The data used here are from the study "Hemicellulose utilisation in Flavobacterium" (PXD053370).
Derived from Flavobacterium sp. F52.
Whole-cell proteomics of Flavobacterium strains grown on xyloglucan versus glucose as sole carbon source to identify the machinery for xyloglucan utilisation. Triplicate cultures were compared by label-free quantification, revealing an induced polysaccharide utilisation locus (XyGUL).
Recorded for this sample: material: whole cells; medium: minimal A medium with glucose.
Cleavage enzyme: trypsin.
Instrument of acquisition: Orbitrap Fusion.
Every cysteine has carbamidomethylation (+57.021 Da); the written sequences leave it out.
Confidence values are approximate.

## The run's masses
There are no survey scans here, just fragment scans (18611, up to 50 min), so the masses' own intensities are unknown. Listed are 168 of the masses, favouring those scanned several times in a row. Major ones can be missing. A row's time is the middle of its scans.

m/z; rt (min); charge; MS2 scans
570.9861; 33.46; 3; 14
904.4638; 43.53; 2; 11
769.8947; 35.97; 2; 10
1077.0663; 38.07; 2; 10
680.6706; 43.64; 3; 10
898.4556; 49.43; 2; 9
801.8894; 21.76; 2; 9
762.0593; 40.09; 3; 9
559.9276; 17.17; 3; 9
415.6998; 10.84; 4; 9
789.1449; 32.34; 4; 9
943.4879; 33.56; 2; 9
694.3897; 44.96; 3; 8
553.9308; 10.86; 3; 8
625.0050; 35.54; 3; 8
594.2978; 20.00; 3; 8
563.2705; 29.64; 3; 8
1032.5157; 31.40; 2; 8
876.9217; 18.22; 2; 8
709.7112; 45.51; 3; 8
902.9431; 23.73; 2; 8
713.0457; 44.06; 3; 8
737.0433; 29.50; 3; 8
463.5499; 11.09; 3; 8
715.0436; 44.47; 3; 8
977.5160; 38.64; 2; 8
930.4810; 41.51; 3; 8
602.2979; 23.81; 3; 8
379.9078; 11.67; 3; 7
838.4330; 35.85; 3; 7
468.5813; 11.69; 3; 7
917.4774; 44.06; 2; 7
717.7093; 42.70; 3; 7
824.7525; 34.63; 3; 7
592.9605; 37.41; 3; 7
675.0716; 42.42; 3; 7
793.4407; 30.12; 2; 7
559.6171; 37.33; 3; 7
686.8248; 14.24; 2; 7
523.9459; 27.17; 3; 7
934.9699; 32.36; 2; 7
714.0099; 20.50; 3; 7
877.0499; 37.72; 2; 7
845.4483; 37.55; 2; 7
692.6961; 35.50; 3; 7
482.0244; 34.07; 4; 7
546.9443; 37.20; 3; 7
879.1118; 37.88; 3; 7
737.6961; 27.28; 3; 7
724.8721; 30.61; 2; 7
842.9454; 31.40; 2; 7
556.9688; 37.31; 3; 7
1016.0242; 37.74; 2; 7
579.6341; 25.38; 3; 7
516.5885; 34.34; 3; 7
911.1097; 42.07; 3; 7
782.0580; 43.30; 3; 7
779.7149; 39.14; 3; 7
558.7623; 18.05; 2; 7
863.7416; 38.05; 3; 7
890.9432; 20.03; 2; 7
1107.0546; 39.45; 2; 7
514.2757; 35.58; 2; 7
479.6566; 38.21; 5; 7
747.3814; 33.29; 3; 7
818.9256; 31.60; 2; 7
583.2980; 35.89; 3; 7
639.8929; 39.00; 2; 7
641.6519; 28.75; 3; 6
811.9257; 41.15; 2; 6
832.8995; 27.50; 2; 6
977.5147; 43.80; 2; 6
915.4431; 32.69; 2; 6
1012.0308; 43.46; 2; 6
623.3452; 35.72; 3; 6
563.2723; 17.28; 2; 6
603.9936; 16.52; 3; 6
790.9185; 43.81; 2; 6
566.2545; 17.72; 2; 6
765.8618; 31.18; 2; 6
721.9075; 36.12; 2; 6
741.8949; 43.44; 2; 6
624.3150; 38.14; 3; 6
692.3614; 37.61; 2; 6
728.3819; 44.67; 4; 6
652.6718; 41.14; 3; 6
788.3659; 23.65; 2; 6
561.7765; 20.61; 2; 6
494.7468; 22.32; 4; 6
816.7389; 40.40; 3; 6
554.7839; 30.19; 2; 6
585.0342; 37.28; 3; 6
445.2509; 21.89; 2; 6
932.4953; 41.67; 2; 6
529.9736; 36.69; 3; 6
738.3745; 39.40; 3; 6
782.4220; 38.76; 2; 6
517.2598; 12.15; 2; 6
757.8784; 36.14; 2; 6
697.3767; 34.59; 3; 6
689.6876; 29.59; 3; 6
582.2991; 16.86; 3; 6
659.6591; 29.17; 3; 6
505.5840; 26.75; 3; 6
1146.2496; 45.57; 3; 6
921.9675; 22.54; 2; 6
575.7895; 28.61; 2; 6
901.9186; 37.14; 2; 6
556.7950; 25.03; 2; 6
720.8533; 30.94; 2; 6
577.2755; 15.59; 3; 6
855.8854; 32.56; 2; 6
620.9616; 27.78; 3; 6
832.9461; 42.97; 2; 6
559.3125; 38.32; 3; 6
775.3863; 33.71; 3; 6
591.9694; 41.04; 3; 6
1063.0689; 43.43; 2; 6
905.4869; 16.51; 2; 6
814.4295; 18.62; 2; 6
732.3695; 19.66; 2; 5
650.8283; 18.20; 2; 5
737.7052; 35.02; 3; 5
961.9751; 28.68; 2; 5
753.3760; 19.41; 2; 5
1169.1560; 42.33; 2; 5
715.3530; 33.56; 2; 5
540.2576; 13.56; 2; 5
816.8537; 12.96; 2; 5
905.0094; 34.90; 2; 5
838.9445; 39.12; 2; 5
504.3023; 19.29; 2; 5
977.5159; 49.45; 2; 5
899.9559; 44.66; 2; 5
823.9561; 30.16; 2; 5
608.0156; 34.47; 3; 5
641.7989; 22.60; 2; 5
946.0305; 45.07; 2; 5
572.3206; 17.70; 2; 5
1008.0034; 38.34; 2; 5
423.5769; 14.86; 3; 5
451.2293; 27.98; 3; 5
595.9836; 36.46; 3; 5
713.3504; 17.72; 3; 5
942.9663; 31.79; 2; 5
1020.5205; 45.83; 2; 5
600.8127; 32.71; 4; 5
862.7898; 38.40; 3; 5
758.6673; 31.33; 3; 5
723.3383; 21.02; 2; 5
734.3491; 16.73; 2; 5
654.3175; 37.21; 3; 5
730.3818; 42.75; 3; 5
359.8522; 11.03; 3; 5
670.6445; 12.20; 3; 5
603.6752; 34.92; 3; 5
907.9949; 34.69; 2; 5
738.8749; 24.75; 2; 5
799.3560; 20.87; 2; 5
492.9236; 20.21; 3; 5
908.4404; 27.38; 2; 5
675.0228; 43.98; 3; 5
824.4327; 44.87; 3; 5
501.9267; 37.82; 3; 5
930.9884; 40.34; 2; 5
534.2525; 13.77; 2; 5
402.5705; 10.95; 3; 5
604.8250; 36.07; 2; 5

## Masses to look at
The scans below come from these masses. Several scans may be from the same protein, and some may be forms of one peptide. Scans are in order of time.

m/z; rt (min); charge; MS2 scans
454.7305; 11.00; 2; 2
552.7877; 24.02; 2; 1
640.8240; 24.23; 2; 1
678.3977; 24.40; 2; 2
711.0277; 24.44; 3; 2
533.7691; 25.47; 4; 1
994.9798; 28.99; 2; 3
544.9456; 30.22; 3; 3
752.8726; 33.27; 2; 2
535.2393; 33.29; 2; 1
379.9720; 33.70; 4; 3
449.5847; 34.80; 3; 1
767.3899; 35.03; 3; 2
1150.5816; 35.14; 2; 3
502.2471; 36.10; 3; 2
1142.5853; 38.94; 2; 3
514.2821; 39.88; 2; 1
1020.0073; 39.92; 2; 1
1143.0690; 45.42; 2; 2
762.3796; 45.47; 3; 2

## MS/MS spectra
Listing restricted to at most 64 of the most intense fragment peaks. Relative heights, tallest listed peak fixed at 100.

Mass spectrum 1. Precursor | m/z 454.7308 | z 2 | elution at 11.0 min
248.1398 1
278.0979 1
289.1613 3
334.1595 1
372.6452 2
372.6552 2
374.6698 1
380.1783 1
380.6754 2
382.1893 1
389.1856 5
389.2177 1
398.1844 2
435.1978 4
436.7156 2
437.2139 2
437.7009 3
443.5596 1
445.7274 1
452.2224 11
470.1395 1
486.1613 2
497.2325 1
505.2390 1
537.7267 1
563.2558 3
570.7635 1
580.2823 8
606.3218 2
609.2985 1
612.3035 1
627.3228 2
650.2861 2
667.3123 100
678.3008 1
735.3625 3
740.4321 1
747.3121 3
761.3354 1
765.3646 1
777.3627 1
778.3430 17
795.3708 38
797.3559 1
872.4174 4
Marked peaks:
- 289.1613: y2
- 452.2224: y3
- 580.2823: y4
- 667.3123: y5
- 334.1595: y5++
- 795.3708: y6
- 398.1844: y6++
- 435.1978: y3-NH3
- 563.2558: y4-NH3
- 650.2861: y5-NH3
- 777.3627: y6-H2O
- 778.3430: y6-NH3
- 389.1856: y6-H2O++
- 445.7274: precursor-H2O++
Leading candidate: IQSQYNR - 99%
Source protein: Diaminopimelate decarboxylase (lysA, A0ABY0LP54, Flavobacterium anhuiense)

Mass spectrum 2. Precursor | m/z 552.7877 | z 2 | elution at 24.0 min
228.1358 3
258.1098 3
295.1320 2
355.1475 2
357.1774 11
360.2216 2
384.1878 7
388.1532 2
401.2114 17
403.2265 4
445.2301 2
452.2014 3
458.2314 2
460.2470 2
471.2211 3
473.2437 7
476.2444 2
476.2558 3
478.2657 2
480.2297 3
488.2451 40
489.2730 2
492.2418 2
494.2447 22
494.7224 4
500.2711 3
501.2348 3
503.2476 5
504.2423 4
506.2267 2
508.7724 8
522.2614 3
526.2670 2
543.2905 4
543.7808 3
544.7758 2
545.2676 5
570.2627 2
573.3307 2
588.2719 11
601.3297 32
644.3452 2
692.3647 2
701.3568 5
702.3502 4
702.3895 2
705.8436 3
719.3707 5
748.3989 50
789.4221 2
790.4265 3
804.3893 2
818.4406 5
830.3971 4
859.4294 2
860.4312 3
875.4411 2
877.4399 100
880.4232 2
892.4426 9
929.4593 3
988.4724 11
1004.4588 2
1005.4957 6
Marked peaks:
- 401.2114: y3
- 488.2451: y4
- 601.3297: y5
- 748.3989: y6
- 877.4399: y7
- 1005.4957: y8
- 503.2476: y8++
- 228.1358: b2
- 357.1774: b3
- 504.2423: b4
- 384.1878: y3-NH3
- 471.2211: y4-NH3
- 859.4294: y7-H2O
- 988.4724: y8-NH3
- 494.2447: y8-H2O++
- 543.7808: precursor-H2O++
- 258.1098: int. QE
Leading candidate: VQEFLSPER - 99%
Source protein: UBA/THIF-type NAD/FAD binding protein (NU08_2342, A0A444VZ35, Flavobacterium anhuiense)

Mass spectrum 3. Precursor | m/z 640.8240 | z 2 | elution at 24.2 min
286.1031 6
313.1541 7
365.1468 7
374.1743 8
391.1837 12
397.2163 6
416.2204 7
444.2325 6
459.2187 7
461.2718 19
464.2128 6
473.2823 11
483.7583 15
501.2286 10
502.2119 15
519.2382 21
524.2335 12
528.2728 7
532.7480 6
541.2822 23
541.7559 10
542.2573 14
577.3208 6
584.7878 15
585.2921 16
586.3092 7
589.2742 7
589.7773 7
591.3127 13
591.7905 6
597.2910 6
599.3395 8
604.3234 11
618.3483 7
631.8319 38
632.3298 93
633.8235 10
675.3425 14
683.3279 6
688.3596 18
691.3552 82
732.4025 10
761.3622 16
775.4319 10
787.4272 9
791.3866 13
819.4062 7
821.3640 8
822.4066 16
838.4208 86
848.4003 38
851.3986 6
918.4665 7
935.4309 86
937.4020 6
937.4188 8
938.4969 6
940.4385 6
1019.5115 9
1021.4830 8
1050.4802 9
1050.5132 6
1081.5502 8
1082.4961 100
Marked peaks:
- 391.1837: y3
- 519.2382: y4
- 632.3298: y5
- 761.3622: y6
- 848.4003: y7
- 935.4309: y8
- 1082.4961: y9
- 541.7559: y9++
- 501.2286: y4-H2O
- 502.2119: y4-NH3
- 459.2187: y8-H2O++
- 532.7480: y9-H2O++
- 542.2573: y9++ M+1
Leading candidate: VVFSSEIQDEK - 99%
Source protein: UBA/THIF-type NAD/FAD binding protein (NU08_2342, A0A444VZ35, Flavobacterium anhuiense)

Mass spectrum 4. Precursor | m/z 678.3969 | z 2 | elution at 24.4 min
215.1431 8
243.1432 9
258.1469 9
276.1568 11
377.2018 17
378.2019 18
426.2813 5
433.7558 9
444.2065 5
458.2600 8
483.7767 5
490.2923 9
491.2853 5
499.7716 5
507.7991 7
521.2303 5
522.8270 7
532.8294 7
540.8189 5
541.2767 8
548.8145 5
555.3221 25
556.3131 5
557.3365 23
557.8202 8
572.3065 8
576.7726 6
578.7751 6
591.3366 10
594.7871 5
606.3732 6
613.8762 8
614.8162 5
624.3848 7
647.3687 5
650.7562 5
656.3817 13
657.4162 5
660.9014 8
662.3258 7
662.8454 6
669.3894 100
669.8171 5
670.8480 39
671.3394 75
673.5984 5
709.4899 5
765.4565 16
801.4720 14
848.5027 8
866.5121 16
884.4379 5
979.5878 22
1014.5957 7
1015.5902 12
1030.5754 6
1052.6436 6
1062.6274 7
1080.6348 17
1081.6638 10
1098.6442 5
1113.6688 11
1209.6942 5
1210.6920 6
Marked peaks:
- 276.1568: y2
- 377.2018: y3
- 490.2923: y4
- 591.3366: y5
- 801.4720: y7
- 1014.5957: y9
- 507.7991: y9++
- 1113.6688: y10
- 557.3365: y10++
- 613.8762: y11++
- 555.3221: b5
- 765.4565: b7
- 866.5121: b8
- 433.7558: b8++
- 979.5878: b9
- 1080.6348: b10
- 540.8189: b10++
- 1209.6942: b11
- 258.1469: y2-H2O
- 548.8145: y10-NH3++
- 848.5027: b8-H2O
- 1062.6274: b10-H2O
- 215.1431: a2
- 1052.6436: a10
- 669.3894: precursor-H2O++
- 426.2813: int. LVGR
- 1210.6920: b11 M+1
Leading candidate: ELVGRPLTLTEK - 50% / EIVGRPLTLTEK - 50%
I/L variants: identical fragment masses.
Source protein: Aconitate hydratase A (NU08_1186, A0A444W0W2, Flavobacterium anhuiense)

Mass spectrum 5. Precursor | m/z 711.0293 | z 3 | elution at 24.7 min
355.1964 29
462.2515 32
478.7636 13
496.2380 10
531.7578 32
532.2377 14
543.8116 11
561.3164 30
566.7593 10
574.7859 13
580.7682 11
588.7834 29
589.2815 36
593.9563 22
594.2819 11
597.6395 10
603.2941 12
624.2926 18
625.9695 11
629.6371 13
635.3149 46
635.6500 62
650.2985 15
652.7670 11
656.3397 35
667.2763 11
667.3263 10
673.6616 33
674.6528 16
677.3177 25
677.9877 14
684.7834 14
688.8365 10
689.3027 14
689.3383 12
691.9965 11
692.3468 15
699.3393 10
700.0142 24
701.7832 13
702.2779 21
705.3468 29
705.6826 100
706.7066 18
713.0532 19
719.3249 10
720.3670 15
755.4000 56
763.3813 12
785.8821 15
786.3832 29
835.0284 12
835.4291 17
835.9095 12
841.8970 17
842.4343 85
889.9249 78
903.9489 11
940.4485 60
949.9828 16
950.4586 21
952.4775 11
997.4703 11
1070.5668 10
Marked peaks:
- 656.3397: y6
- 755.4000: y7
- 842.4343: y8
- 720.3670: y15++
- 785.8821: y16++
- 903.9489: y18++
- 952.4775: y19++
- 635.3149: y19+++
- 462.2515: b4
- 561.3164: b5
- 692.3468: b6
- 763.3813: b7
- 496.2380: b10++
- 531.7578: b11++
- 588.7834: b12++
- 688.8365: b14++
- 835.4291: b17++
- 940.4485: b19-H2O++
- 705.3468: precursor-NH3+++
- 589.2815: b12++ M+1
- 635.6500: y19+++ M+1
- 689.3383: b14++ M+1
Leading candidate: INPHVMAGGNANISVGHIDSK - 99%
Source protein: Diaminopimelate decarboxylase (lysA, A0ABY0LP54, Flavobacterium anhuiense)

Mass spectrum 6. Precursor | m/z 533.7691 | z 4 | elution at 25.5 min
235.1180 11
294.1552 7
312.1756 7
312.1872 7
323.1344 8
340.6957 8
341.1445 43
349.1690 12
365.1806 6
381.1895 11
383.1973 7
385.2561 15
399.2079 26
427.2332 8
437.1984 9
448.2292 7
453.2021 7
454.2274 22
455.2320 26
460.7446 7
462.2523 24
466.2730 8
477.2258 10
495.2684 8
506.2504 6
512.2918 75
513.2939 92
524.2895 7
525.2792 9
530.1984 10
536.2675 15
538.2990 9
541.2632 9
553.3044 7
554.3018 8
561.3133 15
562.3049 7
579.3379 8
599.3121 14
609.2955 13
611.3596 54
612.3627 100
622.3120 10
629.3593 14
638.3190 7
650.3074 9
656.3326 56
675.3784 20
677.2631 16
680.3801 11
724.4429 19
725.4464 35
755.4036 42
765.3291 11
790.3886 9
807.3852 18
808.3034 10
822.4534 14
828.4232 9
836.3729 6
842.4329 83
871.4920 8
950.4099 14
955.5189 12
Marked peaks:
- 349.1690: y3
- 599.3121: y5
- 656.3326: y6
- 755.4036: y7
- 842.4329: y8
- 955.5189: y9
- 561.3133: b5
- 638.3190: y6-H2O
- 294.1552: int. VGH
- 381.1895: int. SVGH
- 448.2292: int. NPHV
- 536.2675: int. PHVMA
Leading candidate: INPHVMAGGN[+0.9840]ANISVGHIDSK - 40% / INPHVMAGGNAN[+0.9840]ISVGHIDSK - 30% / INPHVMAGGNANISVGHIDSK as its M+1 isotope - 5%
Source protein: Diaminopimelate decarboxylase (lysA, A0ABY0LP54, Flavobacterium anhuiense), if the peptide is right

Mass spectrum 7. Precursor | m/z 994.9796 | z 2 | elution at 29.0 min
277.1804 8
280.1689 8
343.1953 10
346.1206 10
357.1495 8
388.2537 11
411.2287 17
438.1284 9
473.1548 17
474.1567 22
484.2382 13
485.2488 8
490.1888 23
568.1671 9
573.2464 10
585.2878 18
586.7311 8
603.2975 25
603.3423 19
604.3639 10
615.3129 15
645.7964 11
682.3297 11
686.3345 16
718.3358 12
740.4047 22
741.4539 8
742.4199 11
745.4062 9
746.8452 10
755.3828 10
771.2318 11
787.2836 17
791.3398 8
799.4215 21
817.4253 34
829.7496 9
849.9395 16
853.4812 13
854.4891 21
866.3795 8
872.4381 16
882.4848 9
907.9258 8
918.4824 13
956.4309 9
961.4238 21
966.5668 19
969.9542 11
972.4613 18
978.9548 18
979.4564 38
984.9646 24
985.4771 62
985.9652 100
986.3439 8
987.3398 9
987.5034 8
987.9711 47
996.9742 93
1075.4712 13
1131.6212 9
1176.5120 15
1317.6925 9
Marked peaks: none
Leading candidate: no confident match
Some peaks fit a peptide that may have been co-isolated: EDNNQADYAIIHNTLQK, 2+, precursor 993.98. Ions: y3 388.2537, y5 603.3423, y6 740.4047, b7 787.2836, y8 966.5668

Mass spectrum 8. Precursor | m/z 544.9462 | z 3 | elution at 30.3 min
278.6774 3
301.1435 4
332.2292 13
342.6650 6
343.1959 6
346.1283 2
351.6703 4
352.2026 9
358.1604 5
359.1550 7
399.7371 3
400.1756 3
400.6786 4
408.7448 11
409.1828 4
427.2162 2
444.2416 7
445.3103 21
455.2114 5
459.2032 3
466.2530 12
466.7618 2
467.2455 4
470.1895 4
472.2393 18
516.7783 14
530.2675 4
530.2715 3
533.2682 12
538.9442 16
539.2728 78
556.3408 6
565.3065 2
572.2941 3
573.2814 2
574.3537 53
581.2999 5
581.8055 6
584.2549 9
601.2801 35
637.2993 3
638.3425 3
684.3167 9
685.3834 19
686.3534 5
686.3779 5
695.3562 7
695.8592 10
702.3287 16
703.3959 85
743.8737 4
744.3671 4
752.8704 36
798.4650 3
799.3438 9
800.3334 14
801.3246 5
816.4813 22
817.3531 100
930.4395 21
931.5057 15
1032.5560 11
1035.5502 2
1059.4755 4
Marked peaks:
- 332.2292: y3
- 445.3103: y4
- 574.3537: y5
- 703.3959: y6
- 352.2026: y6++
- 816.4813: y7
- 408.7448: y7++
- 931.5057: y8
- 466.2530: y8++
- 1032.5560: y9
- 516.7783: y9++
- 581.2999: y10++
- 695.3562: y12++
- 752.8704: y13++
- 359.1550: b3
- 472.2393: b4
- 601.2801: b5
- 301.1435: b5++
- 702.3287: b6
- 351.6703: b6++
- 817.3531: b7
- 409.1828: b7++
- 930.4395: b8
- 1059.4755: b9
- 743.8737: b13++
- 556.3408: y5-H2O
- 278.6774: y5-H2O++
- 685.3834: y6-H2O
- 686.3779: y6-NH3
- 343.1959: y6-H2O++
- 798.4650: y7-H2O
- 399.7371: y7-H2O++
- 572.2941: y10-H2O++
- 686.3534: y12-H2O++
- 744.3671: y13-NH3++
- 455.2114: b4-NH3
- 584.2549: b5-NH3
- 684.3167: b6-H2O
- 342.6650: b6-H2O++
- 799.3438: b7-H2O
- 800.3334: b7-NH3
- 400.1756: b7-H2O++
- 444.2416: a4
- 538.9442: precursor-H2O+++
- 539.2728: precursor-NH3+++
- 358.1604: int. DIE
- 581.8055: y10++ M+1
- 695.8592: y12++ M+1
Leading candidate: KDDIETDIEELGKK - 99%
Source protein: Diaminopimelate decarboxylase (lysA, A0ABY0LP54, Flavobacterium anhuiense)

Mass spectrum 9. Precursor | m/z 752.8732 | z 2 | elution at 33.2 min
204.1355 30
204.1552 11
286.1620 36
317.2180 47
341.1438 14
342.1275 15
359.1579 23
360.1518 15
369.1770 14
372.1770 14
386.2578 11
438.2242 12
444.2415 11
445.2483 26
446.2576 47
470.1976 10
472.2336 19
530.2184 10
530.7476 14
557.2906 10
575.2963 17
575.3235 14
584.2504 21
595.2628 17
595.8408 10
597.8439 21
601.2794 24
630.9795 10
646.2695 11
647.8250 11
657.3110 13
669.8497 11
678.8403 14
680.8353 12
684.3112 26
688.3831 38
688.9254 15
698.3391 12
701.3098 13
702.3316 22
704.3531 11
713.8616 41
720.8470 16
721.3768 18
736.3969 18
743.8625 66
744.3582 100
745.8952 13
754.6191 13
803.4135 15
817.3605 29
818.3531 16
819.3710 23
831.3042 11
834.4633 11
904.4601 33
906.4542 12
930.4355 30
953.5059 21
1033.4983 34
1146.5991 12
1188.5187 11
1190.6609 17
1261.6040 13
Compared with scan 8, this peptide measures about 128.08 Da lighter. The peaks in common include that scan's b3, b4, b5, b6, b7 and b8. Shifted by that mass: scan 8's y4 to 317.2180 (y3 here), y5 to 446.2576 (y4 here), y7 to 688.3831 (y6 here), y8 to 803.4135 (y7 here), y9 to 904.4601 (y8 here).
Marked peaks:
- 204.1355: y2
- 317.2180: y3
- 446.2576: y4
- 575.2963: y5
- 688.3831: y6
- 803.4135: y7
- 904.4601: y8
- 1033.4983: y9
- 1146.5991: y10
- 1261.6040: y11
- 359.1579: b3
- 472.2336: b4
- 601.2794: b5
- 702.3316: b6
- 817.3605: b7
- 930.4355: b8
- 1188.5187: b10
- 557.2906: y5-H2O
- 341.1438: b3-H2O
- 342.1275: b3-NH3
- 584.2504: b5-NH3
- 684.3112: b6-H2O
- 444.2415: a4
- 743.8625: precursor-H2O++
- 744.3582: precursor-NH3++
- 372.1770: int. IEE
Leading candidate: KDDIETDIEELGK - 99%
Source protein: Diaminopimelate decarboxylase (lysA, A0ABY0LP54, Flavobacterium anhuiense)

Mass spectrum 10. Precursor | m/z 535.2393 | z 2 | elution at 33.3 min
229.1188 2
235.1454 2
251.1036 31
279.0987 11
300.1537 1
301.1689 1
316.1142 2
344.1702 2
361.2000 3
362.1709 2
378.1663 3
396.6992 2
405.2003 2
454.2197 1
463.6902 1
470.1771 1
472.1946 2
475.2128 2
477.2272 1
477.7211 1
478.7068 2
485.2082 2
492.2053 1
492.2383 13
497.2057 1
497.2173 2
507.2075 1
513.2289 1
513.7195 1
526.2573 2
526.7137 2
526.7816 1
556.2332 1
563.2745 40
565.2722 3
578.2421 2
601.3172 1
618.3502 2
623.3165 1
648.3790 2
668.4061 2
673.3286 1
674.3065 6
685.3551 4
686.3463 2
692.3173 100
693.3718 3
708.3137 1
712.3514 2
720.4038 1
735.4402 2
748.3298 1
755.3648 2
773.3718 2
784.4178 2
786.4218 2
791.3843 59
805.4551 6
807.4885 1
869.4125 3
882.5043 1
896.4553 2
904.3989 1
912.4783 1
Marked peaks:
- 361.2000: y2
- 492.2383: y3
- 563.2745: y4
- 692.3173: y5
- 791.3843: y6
- 477.7211: y7++
- 279.0987: b2
- 378.1663: b3
- 507.2075: b4
- 578.2421: b5
- 344.1702: y2-NH3
- 475.2128: y3-NH3
- 674.3065: y5-H2O
- 773.3718: y6-H2O
- 251.1036: a2
- 229.1188: int. VE
- 300.1537: int. VEA
Leading candidate: DYVEAMWR - 99%
Source protein: GDP-mannose 4,6-dehydratase (gmd, A0AAC9D4G5, Flavobacterium anhuiense)

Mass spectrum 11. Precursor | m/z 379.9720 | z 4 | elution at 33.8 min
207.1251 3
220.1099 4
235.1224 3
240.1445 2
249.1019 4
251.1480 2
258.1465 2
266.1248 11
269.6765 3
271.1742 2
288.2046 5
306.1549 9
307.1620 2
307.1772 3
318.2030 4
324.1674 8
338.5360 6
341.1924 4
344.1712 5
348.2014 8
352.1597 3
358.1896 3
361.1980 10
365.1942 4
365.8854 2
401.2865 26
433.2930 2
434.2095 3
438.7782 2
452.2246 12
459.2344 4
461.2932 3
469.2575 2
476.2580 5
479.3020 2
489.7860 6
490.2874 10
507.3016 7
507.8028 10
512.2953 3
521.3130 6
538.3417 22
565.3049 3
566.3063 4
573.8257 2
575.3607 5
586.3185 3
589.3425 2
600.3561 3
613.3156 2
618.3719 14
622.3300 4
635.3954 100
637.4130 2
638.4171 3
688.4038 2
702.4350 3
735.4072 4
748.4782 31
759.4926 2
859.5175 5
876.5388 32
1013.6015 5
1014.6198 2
Marked peaks:
- 288.2046: y2
- 401.2865: y3
- 538.3417: y4
- 269.6765: y4++
- 635.3954: y5
- 318.2030: y5++
- 748.4782: y6
- 876.5388: y7
- 438.7782: y7++
- 1013.6015: y8
- 507.3016: y8++
- 338.5360: y8+++
- 600.3561: y10++
- 271.1742: y2-NH3
- 521.3130: y4-NH3
- 618.3719: y5-NH3
- 859.5175: y7-NH3
- 251.1480: int. HI
- 258.1465: int. GIS
- 266.1248: int. HQ
- 306.1549: int. SVH-H2O
- 324.1674: int. SVH
- 348.2014: int. IPH
- 365.1942: int. VHQ
- 452.2246: int. SVHQ
- 476.2580: int. HQIP
Leading candidate: FGISVHQIPHILR - 99%
Source protein: Diaminopimelate decarboxylase (lysA, A0ABY0LP54, Flavobacterium anhuiense)

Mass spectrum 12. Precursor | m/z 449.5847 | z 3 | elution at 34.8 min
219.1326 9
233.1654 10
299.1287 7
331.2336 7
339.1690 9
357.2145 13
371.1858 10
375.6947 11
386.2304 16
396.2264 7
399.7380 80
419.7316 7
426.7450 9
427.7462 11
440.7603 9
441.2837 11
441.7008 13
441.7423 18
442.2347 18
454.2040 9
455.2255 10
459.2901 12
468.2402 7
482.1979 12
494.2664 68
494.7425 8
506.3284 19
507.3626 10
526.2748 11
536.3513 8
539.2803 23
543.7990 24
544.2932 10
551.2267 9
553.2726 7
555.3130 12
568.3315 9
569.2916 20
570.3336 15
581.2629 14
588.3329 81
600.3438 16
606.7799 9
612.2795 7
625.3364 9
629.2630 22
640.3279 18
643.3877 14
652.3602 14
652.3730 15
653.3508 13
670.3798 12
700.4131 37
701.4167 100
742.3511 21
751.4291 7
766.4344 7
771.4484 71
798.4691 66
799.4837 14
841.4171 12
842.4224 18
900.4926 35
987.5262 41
Marked peaks:
- 506.3284: y4
- 643.3877: y5
- 700.4131: y6
- 771.4484: y7
- 386.2304: y7++
- 900.4926: y8
- 987.5262: y9
- 494.2664: y9++
- 543.7990: y10++
- 600.3438: y11++
- 841.4171: b8
- 494.7425: b9++
- 441.7423: y8-H2O++
- 442.2347: y8-NH3++
- 233.1654: a2
Leading candidate: FLVSEAGHFLVK - 99%
Source protein: Diaminopimelate decarboxylase (lysA, A0ABY0LP54, Flavobacterium anhuiense)

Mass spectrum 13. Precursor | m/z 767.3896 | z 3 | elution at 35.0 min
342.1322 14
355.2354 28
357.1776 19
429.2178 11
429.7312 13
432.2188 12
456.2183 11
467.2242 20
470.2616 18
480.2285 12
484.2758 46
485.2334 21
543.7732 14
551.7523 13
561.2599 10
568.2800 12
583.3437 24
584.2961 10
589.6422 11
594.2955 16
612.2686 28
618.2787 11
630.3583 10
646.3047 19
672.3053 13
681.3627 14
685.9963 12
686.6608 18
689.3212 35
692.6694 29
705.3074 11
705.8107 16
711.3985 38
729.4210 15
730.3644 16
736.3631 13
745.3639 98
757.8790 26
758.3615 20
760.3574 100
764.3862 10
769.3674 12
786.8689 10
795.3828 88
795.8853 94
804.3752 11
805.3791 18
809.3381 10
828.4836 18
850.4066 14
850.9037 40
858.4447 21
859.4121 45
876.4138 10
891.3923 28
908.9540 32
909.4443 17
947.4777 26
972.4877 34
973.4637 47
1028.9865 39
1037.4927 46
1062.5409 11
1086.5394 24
Marked peaks:
- 745.3639: y7
- 858.4447: y8
- 429.7312: y8++
- 972.4877: y9
- 568.2800: y10++
- 795.3828: y14++
- 859.4121: y15++
- 908.9540: y16++
- 973.4637: y17++
- 1037.4927: y18++
- 355.2354: b3
- 484.2758: b4
- 583.3437: b5
- 711.3985: b6
- 681.3627: y7-CH4SO
- 786.8689: y14-NH3++
- 850.4066: y15-H2O++
- 850.9037: y15-NH3++
- 1028.9865: y18-NH3++
- 357.1776: int. QEV
- 470.2616: int. IQEV
- 485.2334: int. QEVQ
- 618.2787: int. PDEIY
- 795.8853: y14++ M+1
Leading candidate: IIQEVQPDEIYNLGAM[+15.9949]SHVK - 90%
Source protein: a variant or close relative of GDP-mannose 4,6-dehydratase (gmd, A0AAC9D4G5, Flavobacterium anhuiense)

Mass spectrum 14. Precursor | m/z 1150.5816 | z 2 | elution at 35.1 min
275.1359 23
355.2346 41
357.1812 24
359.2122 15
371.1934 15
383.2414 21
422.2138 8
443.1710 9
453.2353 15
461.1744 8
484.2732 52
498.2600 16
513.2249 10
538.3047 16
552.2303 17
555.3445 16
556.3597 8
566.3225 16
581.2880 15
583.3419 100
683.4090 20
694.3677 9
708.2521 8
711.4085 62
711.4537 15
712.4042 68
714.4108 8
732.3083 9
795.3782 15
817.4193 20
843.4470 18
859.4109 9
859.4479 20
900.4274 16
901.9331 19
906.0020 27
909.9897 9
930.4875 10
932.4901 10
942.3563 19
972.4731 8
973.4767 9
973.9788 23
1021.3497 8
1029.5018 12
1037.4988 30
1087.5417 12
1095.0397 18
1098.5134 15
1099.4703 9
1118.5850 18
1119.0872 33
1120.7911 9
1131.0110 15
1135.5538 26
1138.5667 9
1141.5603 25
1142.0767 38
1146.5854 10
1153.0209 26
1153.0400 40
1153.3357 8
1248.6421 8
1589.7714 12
Same neutral mass as scan 13, at another charge and at about the same time. Recurring here: that scan's b3, b4, b5, b6, y14++, y15++, y17++ and y18++.
Marked peaks:
- 383.2414: y3
- 1135.5538: y10
- 1248.6421: y11
- 1589.7714: y14
- 795.3782: y14++
- 859.4109: y15++
- 973.4767: y17++
- 1037.4988: y18++
- 355.2346: b3
- 484.2732: b4
- 583.3419: b5
- 711.4085: b6
- 900.4274: y16-NH3++
- 566.3225: b5-NH3
- 694.3677: b6-NH3
- 683.4090: a6
- 1118.5850: precursor-CH4SO++
- 1141.5603: precursor-H2O++
- 1142.0767: precursor-NH3++
- 371.1934: int. IQE
- 443.1710: int. AM[+15.9949]SH
- 1119.0872: precursor-CH4SO++ M+1
Leading candidate: IIQEVQPDEIYNLGAM[+15.9949]SHVK - 90%
Source protein: a variant or close relative of GDP-mannose 4,6-dehydratase (gmd, A0AAC9D4G5, Flavobacterium anhuiense)

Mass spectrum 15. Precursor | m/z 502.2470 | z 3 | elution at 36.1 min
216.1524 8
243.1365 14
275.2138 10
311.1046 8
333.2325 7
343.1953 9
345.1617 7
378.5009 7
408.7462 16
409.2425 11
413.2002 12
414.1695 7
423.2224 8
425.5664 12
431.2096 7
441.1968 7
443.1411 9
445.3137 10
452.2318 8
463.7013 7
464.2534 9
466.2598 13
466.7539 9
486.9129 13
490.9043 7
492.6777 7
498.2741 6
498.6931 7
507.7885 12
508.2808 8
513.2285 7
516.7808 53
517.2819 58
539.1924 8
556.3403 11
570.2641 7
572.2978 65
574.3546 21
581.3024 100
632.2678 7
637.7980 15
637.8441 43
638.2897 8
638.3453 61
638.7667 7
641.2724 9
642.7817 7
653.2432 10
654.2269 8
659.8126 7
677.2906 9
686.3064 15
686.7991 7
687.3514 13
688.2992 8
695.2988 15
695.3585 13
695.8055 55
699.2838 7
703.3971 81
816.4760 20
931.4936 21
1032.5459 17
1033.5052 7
Compared with scan 8, this peptide measures about 128.10 Da lighter. Shared peaks include that scan's y6, y7, y7++, y8++, y9, y9++, y10++ and y12++.
Marked peaks:
- 445.3137: y4
- 574.3546: y5
- 703.3971: y6
- 816.4760: y7
- 408.7462: y7++
- 466.2598: y8++
- 1032.5459: y9
- 516.7808: y9++
- 581.3024: y10++
- 637.8441: y11++
- 425.5664: y11+++
- 695.3585: y12++
- 556.3403: y5-H2O
- 343.1953: y6-H2O++
- 572.2978: y10-H2O++
- 517.2819: y9++ M+1
- 638.3453: y11++ M+1
Leading candidate: DDIETDIEELGKK - 99%
Source protein: Diaminopimelate decarboxylase (lysA, A0ABY0LP54, Flavobacterium anhuiense)

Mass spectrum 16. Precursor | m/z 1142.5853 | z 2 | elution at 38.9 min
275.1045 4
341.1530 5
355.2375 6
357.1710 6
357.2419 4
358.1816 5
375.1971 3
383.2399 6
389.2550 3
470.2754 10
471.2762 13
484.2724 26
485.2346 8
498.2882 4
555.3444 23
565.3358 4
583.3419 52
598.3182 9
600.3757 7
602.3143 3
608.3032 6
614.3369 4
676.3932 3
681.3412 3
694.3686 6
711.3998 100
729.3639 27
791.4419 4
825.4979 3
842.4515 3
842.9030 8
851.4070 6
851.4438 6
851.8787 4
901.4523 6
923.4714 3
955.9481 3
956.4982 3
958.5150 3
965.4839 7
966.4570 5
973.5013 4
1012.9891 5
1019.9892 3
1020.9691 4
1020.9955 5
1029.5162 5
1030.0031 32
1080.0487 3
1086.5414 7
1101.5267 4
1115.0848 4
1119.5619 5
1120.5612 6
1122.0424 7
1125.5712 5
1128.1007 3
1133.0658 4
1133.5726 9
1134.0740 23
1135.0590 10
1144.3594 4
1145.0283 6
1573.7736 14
Against scan 13, this peptide measures about 15.99 Da lighter. Recurring here: scan 13's b3, b4, b5 and b6. Shifted by that mass, divided by the ion's charge: scan 13's y7 to 729.3639, y8 to 842.4515, y9 to 956.4982, y15++ to 851.4070, y17++ to 965.4839.
Marked peaks:
- 383.2399: y3
- 470.2754: y4
- 729.3639: y7
- 842.4515: y8
- 956.4982: y9
- 1119.5619: y10
- 681.3412: y12++
- 1573.7736: y14
- 851.4070: y15++
- 965.4839: y17++
- 1029.5162: y18++
- 355.2375: b3
- 484.2724: b4
- 583.3419: b5
- 711.3998: b6
- 923.4714: b8
- 1019.9892: b18++
- 608.3032: y11-NH3++
- 842.9030: y15-NH3++
- 1020.9955: y18-NH3++
- 565.3358: b5-H2O
- 694.3686: b6-NH3
- 791.4419: b7-NH3
- 555.3444: a5
- 1133.5726: precursor-H2O++
- 1134.0740: precursor-NH3++
- 485.2346: int. QEVQ
- 1120.5612: y10 M+1
Leading candidate: IIQEVQPDEIYNLGAMSHVK - 99%
Source protein: a variant or close relative of GDP-mannose 4,6-dehydratase (gmd, A0AAC9D4G5, Flavobacterium anhuiense)

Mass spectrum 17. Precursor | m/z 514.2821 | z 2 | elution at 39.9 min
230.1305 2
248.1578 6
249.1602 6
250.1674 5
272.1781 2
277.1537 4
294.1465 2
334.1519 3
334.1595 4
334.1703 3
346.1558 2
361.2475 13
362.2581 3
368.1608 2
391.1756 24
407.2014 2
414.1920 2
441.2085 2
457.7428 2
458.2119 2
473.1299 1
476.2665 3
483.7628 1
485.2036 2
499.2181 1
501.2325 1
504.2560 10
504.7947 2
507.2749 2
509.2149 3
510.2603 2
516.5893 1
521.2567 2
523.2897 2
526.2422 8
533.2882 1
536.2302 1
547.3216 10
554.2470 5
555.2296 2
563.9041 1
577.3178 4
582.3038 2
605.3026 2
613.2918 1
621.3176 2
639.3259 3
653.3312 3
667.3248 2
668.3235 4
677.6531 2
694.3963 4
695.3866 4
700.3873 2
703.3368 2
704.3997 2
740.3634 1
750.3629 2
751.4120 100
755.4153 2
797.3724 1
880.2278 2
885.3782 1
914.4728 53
Marked peaks:
- 248.1578: y2
- 361.2475: y3
- 547.3216: y4
- 694.3963: y5
- 751.4120: y6
- 914.4728: y7
- 457.7428: y7++
- 277.1537: b2
- 334.1703: b3
- 667.3248: b5
- 249.1602: a2
- 639.3259: a5
- 334.1519: int. FW
- 368.1608: int. YGF
- 391.1756: int. GFW
- 504.2560: int. GFWI
Leading candidate: IYGFWITK - 99%
Source protein: GDP-mannose 4,6-dehydratase (gmd, A0AAC9D4G5, Flavobacterium anhuiense)

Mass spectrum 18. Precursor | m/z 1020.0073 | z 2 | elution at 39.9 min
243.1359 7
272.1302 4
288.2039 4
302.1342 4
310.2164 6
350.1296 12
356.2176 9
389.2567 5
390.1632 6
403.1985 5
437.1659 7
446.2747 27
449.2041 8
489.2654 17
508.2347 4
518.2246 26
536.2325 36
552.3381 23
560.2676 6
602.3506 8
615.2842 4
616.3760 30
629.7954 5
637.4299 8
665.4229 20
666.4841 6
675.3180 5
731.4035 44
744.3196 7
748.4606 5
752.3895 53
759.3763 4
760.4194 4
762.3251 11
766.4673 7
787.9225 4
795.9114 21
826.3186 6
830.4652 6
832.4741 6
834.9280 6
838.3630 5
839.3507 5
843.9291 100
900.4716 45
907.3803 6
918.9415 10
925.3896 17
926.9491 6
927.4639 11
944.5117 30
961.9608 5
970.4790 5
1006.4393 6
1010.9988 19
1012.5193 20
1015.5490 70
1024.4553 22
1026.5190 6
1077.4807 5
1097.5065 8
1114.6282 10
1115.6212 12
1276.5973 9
Marked peaks:
- 288.2039: y2
- 389.2567: y3
- 446.2747: y4
- 616.3760: y6
- 731.4035: y7
- 830.4652: y8
- 944.5117: y9
- 1015.5490: y10
- 1114.6282: y11
- 752.3895: y14++
- 795.9114: y15++
- 926.9491: y17++
- 970.4790: y18++
- 449.2041: b4
- 536.2325: b5
- 762.3251: b7
- 925.3896: b8
- 1024.4553: b9
- 961.9608: y18-NH3++
- 518.2246: b5-H2O
- 615.2842: b6-H2O
- 744.3196: b7-H2O
- 907.3803: b8-H2O
- 1006.4393: b9-H2O
- 1077.4807: b10-H2O
- 508.2347: a5
- 1010.9988: precursor-H2O++
- 390.1632: int. PEY
- 437.1659: int. SFDS
- 560.2676: int. PEYVA
Leading candidate: VSFDSPEYVANVDGIGTLR - 99%
Source protein: GDP-mannose 4,6-dehydratase (gmd, A0AAC9D4G5, Flavobacterium anhuiense)

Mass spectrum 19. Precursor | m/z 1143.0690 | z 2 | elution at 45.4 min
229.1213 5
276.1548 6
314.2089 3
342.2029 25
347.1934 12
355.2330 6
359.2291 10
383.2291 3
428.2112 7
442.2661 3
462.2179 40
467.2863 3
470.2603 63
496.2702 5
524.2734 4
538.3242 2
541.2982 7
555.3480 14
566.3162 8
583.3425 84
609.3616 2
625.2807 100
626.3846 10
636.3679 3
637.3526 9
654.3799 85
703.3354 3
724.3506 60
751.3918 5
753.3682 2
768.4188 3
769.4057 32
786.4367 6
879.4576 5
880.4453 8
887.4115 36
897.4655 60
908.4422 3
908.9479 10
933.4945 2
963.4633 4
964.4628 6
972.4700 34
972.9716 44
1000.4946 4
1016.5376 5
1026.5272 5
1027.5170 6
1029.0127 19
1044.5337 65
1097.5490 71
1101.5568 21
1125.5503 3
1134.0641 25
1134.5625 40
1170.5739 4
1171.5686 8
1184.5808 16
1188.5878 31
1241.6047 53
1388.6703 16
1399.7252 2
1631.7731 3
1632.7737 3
Marked peaks:
- 276.1548: y2
- 347.1934: y3
- 462.2179: y4
- 625.2807: y5
- 724.3506: y6
- 887.4115: y7
- 1000.4946: y8
- 1097.5490: y9
- 1184.5808: y10
- 1241.6047: y11
- 1388.6703: y12
- 908.4422: y16++
- 972.4700: y17++
- 1029.0127: y18++
- 342.2029: b3
- 470.2603: b4
- 583.3425: b5
- 654.3799: b6
- 769.4057: b7
- 897.4655: b8
- 1044.5337: b9
- 1101.5568: b10
- 1188.5878: b11
- 963.4633: y17-H2O++
- 566.3162: b5-NH3
- 636.3679: b6-H2O
- 637.3526: b6-NH3
- 751.3918: b7-H2O
- 879.4576: b8-H2O
- 880.4453: b8-NH3
- 1026.5272: b9-H2O
- 1027.5170: b9-NH3
- 1170.5739: b11-H2O
- 1171.5686: b11-NH3
- 314.2089: a3
- 442.2661: a4
- 555.3480: a5
- 626.3846: a6
- 1016.5376: a9
- 1134.0641: precursor-H2O++
- 1134.5625: precursor-NH3++
- 355.2330: int. LLQ
- 428.2112: int. QLAD
- 972.9716: y17++ M+1
Leading candidate: DLLQLADQFGSPLYVYDAEK - 99%
Source protein: Diaminopimelate decarboxylase (lysA, A0ABY0LP54, Flavobacterium anhuiense)

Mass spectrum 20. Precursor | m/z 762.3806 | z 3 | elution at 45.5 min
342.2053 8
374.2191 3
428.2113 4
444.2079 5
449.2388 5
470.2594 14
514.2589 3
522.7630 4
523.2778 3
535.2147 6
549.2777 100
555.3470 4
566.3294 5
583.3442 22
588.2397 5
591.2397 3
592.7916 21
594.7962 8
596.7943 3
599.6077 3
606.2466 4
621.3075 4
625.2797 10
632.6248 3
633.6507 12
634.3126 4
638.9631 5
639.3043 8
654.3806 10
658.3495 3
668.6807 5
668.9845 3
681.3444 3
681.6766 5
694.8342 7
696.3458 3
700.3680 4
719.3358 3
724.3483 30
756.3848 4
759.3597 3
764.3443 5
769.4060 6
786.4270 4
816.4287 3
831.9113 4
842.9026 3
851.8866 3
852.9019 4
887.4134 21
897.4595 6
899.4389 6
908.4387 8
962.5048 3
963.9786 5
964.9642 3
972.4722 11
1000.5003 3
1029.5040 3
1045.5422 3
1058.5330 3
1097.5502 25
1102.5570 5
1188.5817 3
The same neutral mass as scan 19, at another charge and at about the same time. Shared peaks include scan 19's b11, y5, y6, y7, y8, y9, y16++ and y17++.
Marked peaks:
- 625.2797: y5
- 724.3483: y6
- 887.4134: y7
- 444.2079: y7++
- 1000.5003: y8
- 1097.5502: y9
- 549.2777: y9++
- 592.7916: y10++
- 621.3075: y11++
- 694.8342: y12++
- 851.8866: y15++
- 908.4387: y16++
- 972.4722: y17++
- 342.2053: b3
- 470.2594: b4
- 583.3442: b5
- 654.3806: b6
- 769.4060: b7
- 897.4595: b8
- 1188.5817: b11
- 842.9026: y15-H2O++
- 899.4389: y16-H2O++
- 555.3470: a5
- 756.3848: precursor-H2O+++
- 428.2113: int. QLAD
Leading candidate: DLLQLADQFGSPLYVYDAEK - 99%
Source protein: Diaminopimelate decarboxylase (lysA, A0ABY0LP54, Flavobacterium anhuiense)

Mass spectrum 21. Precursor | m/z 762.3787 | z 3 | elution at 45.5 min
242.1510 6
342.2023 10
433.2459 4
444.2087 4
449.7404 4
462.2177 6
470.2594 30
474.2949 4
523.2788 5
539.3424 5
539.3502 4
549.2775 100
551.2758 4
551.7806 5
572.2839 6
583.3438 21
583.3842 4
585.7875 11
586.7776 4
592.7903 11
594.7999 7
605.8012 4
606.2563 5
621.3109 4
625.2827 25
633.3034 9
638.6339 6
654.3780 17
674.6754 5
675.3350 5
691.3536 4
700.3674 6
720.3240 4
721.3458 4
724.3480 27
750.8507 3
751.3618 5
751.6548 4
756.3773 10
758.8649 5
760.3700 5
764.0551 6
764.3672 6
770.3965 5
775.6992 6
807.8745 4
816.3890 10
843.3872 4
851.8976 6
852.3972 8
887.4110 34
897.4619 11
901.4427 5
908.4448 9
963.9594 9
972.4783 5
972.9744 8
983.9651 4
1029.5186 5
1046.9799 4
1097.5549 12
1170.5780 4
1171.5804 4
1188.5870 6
Same precursor as scan 20 and at about the same time. The peaks in common include scan 20's y7++, y9, y9++, y10++, y11++, y15++, y16++ and y17++.
Marked peaks:
- 462.2177: y4
- 625.2827: y5
- 724.3480: y6
- 887.4110: y7
- 444.2087: y7++
- 1097.5549: y9
- 549.2775: y9++
- 592.7903: y10++
- 621.3109: y11++
- 758.8649: y13++
- 816.3890: y14++
- 851.8976: y15++
- 908.4448: y16++
- 972.4783: y17++
- 342.2023: b3
- 470.2594: b4
- 583.3438: b5
- 654.3780: b6
- 897.4619: b8
- 1188.5870: b11
- 807.8745: y14-NH3++
- 843.3872: y15-NH3++
- 963.9594: y17-NH3++
- 1170.5780: b11-H2O
- 1171.5804: b11-NH3
- 756.3773: precursor-H2O+++
- 242.1510: int. LQ
- 751.3618: int. PLYVYD
- 852.3972: y15++ M+1
- 972.9744: y17++ M+1
Leading candidate: DLLQLADQFGSPLYVYDAEK - 99%
Source protein: Diaminopimelate decarboxylase (lysA, A0ABY0LP54, Flavobacterium anhuiense)

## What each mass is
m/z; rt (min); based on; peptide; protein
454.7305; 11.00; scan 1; IQSQYNR; lysA
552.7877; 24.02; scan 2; VQEFLSPER; UBA/THIF-type NAD/FAD binding protein (A0A444VZ35)
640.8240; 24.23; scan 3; VVFSSEIQDEK; UBA/THIF-type NAD/FAD binding protein (A0A444VZ35)
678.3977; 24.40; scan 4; ELVGRPLTLTEK (I or L uncertain); Aconitate hydratase A (A0A444W0W2)
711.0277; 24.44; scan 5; INPHVMAGGNANISVGHIDSK; lysA
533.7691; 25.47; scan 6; INPHVMAGGN[+0.9840]ANISVGHIDSK (only a guess); lysA, if the peptide is right
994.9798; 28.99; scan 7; unknown; -
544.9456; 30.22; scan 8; KDDIETDIEELGKK; lysA
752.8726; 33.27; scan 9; KDDIETDIEELGK; lysA
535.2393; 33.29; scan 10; DYVEAMWR; gmd
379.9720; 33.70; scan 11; FGISVHQIPHILR; lysA
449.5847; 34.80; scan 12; FLVSEAGHFLVK; lysA
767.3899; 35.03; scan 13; IIQEVQPDEIYNLGAM[+15.9949]SHVK; a variant or close relative of gmd
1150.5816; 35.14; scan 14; IIQEVQPDEIYNLGAM[+15.9949]SHVK; a variant or close relative of gmd
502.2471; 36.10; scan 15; DDIETDIEELGKK; lysA
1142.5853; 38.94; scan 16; IIQEVQPDEIYNLGAMSHVK; a variant or close relative of gmd
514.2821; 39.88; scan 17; IYGFWITK; gmd
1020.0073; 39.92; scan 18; VSFDSPEYVANVDGIGTLR; gmd
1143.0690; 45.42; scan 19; DLLQLADQFGSPLYVYDAEK; lysA
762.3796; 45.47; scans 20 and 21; DLLQLADQFGSPLYVYDAEK; lysA

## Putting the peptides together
- Scans 1, 5, 8, 9, 11, 12, 15, 19, 20 and 21: 8 peptides of Diaminopimelate decarboxylase (lysA, A0ABY0LP54, Flavobacterium anhuiense). These scans cover residues 28-54, 157-190, 248-261 and 286-297 of its 430 residues. Scan 6 may belong here too.
- Scans 2 and 3: 2 peptides of UBA/THIF-type NAD/FAD binding protein (NU08_2342, A0A444VZ35, Flavobacterium anhuiense). These scans cover residues 97-105 and 187-197 of its 237 residues.
- Scans 10, 13, 14, 16, 17 and 18: 4 peptides of GDP-mannose 4,6-dehydratase (gmd, A0AAC9D4G5, Flavobacterium anhuiense) or of its close relatives.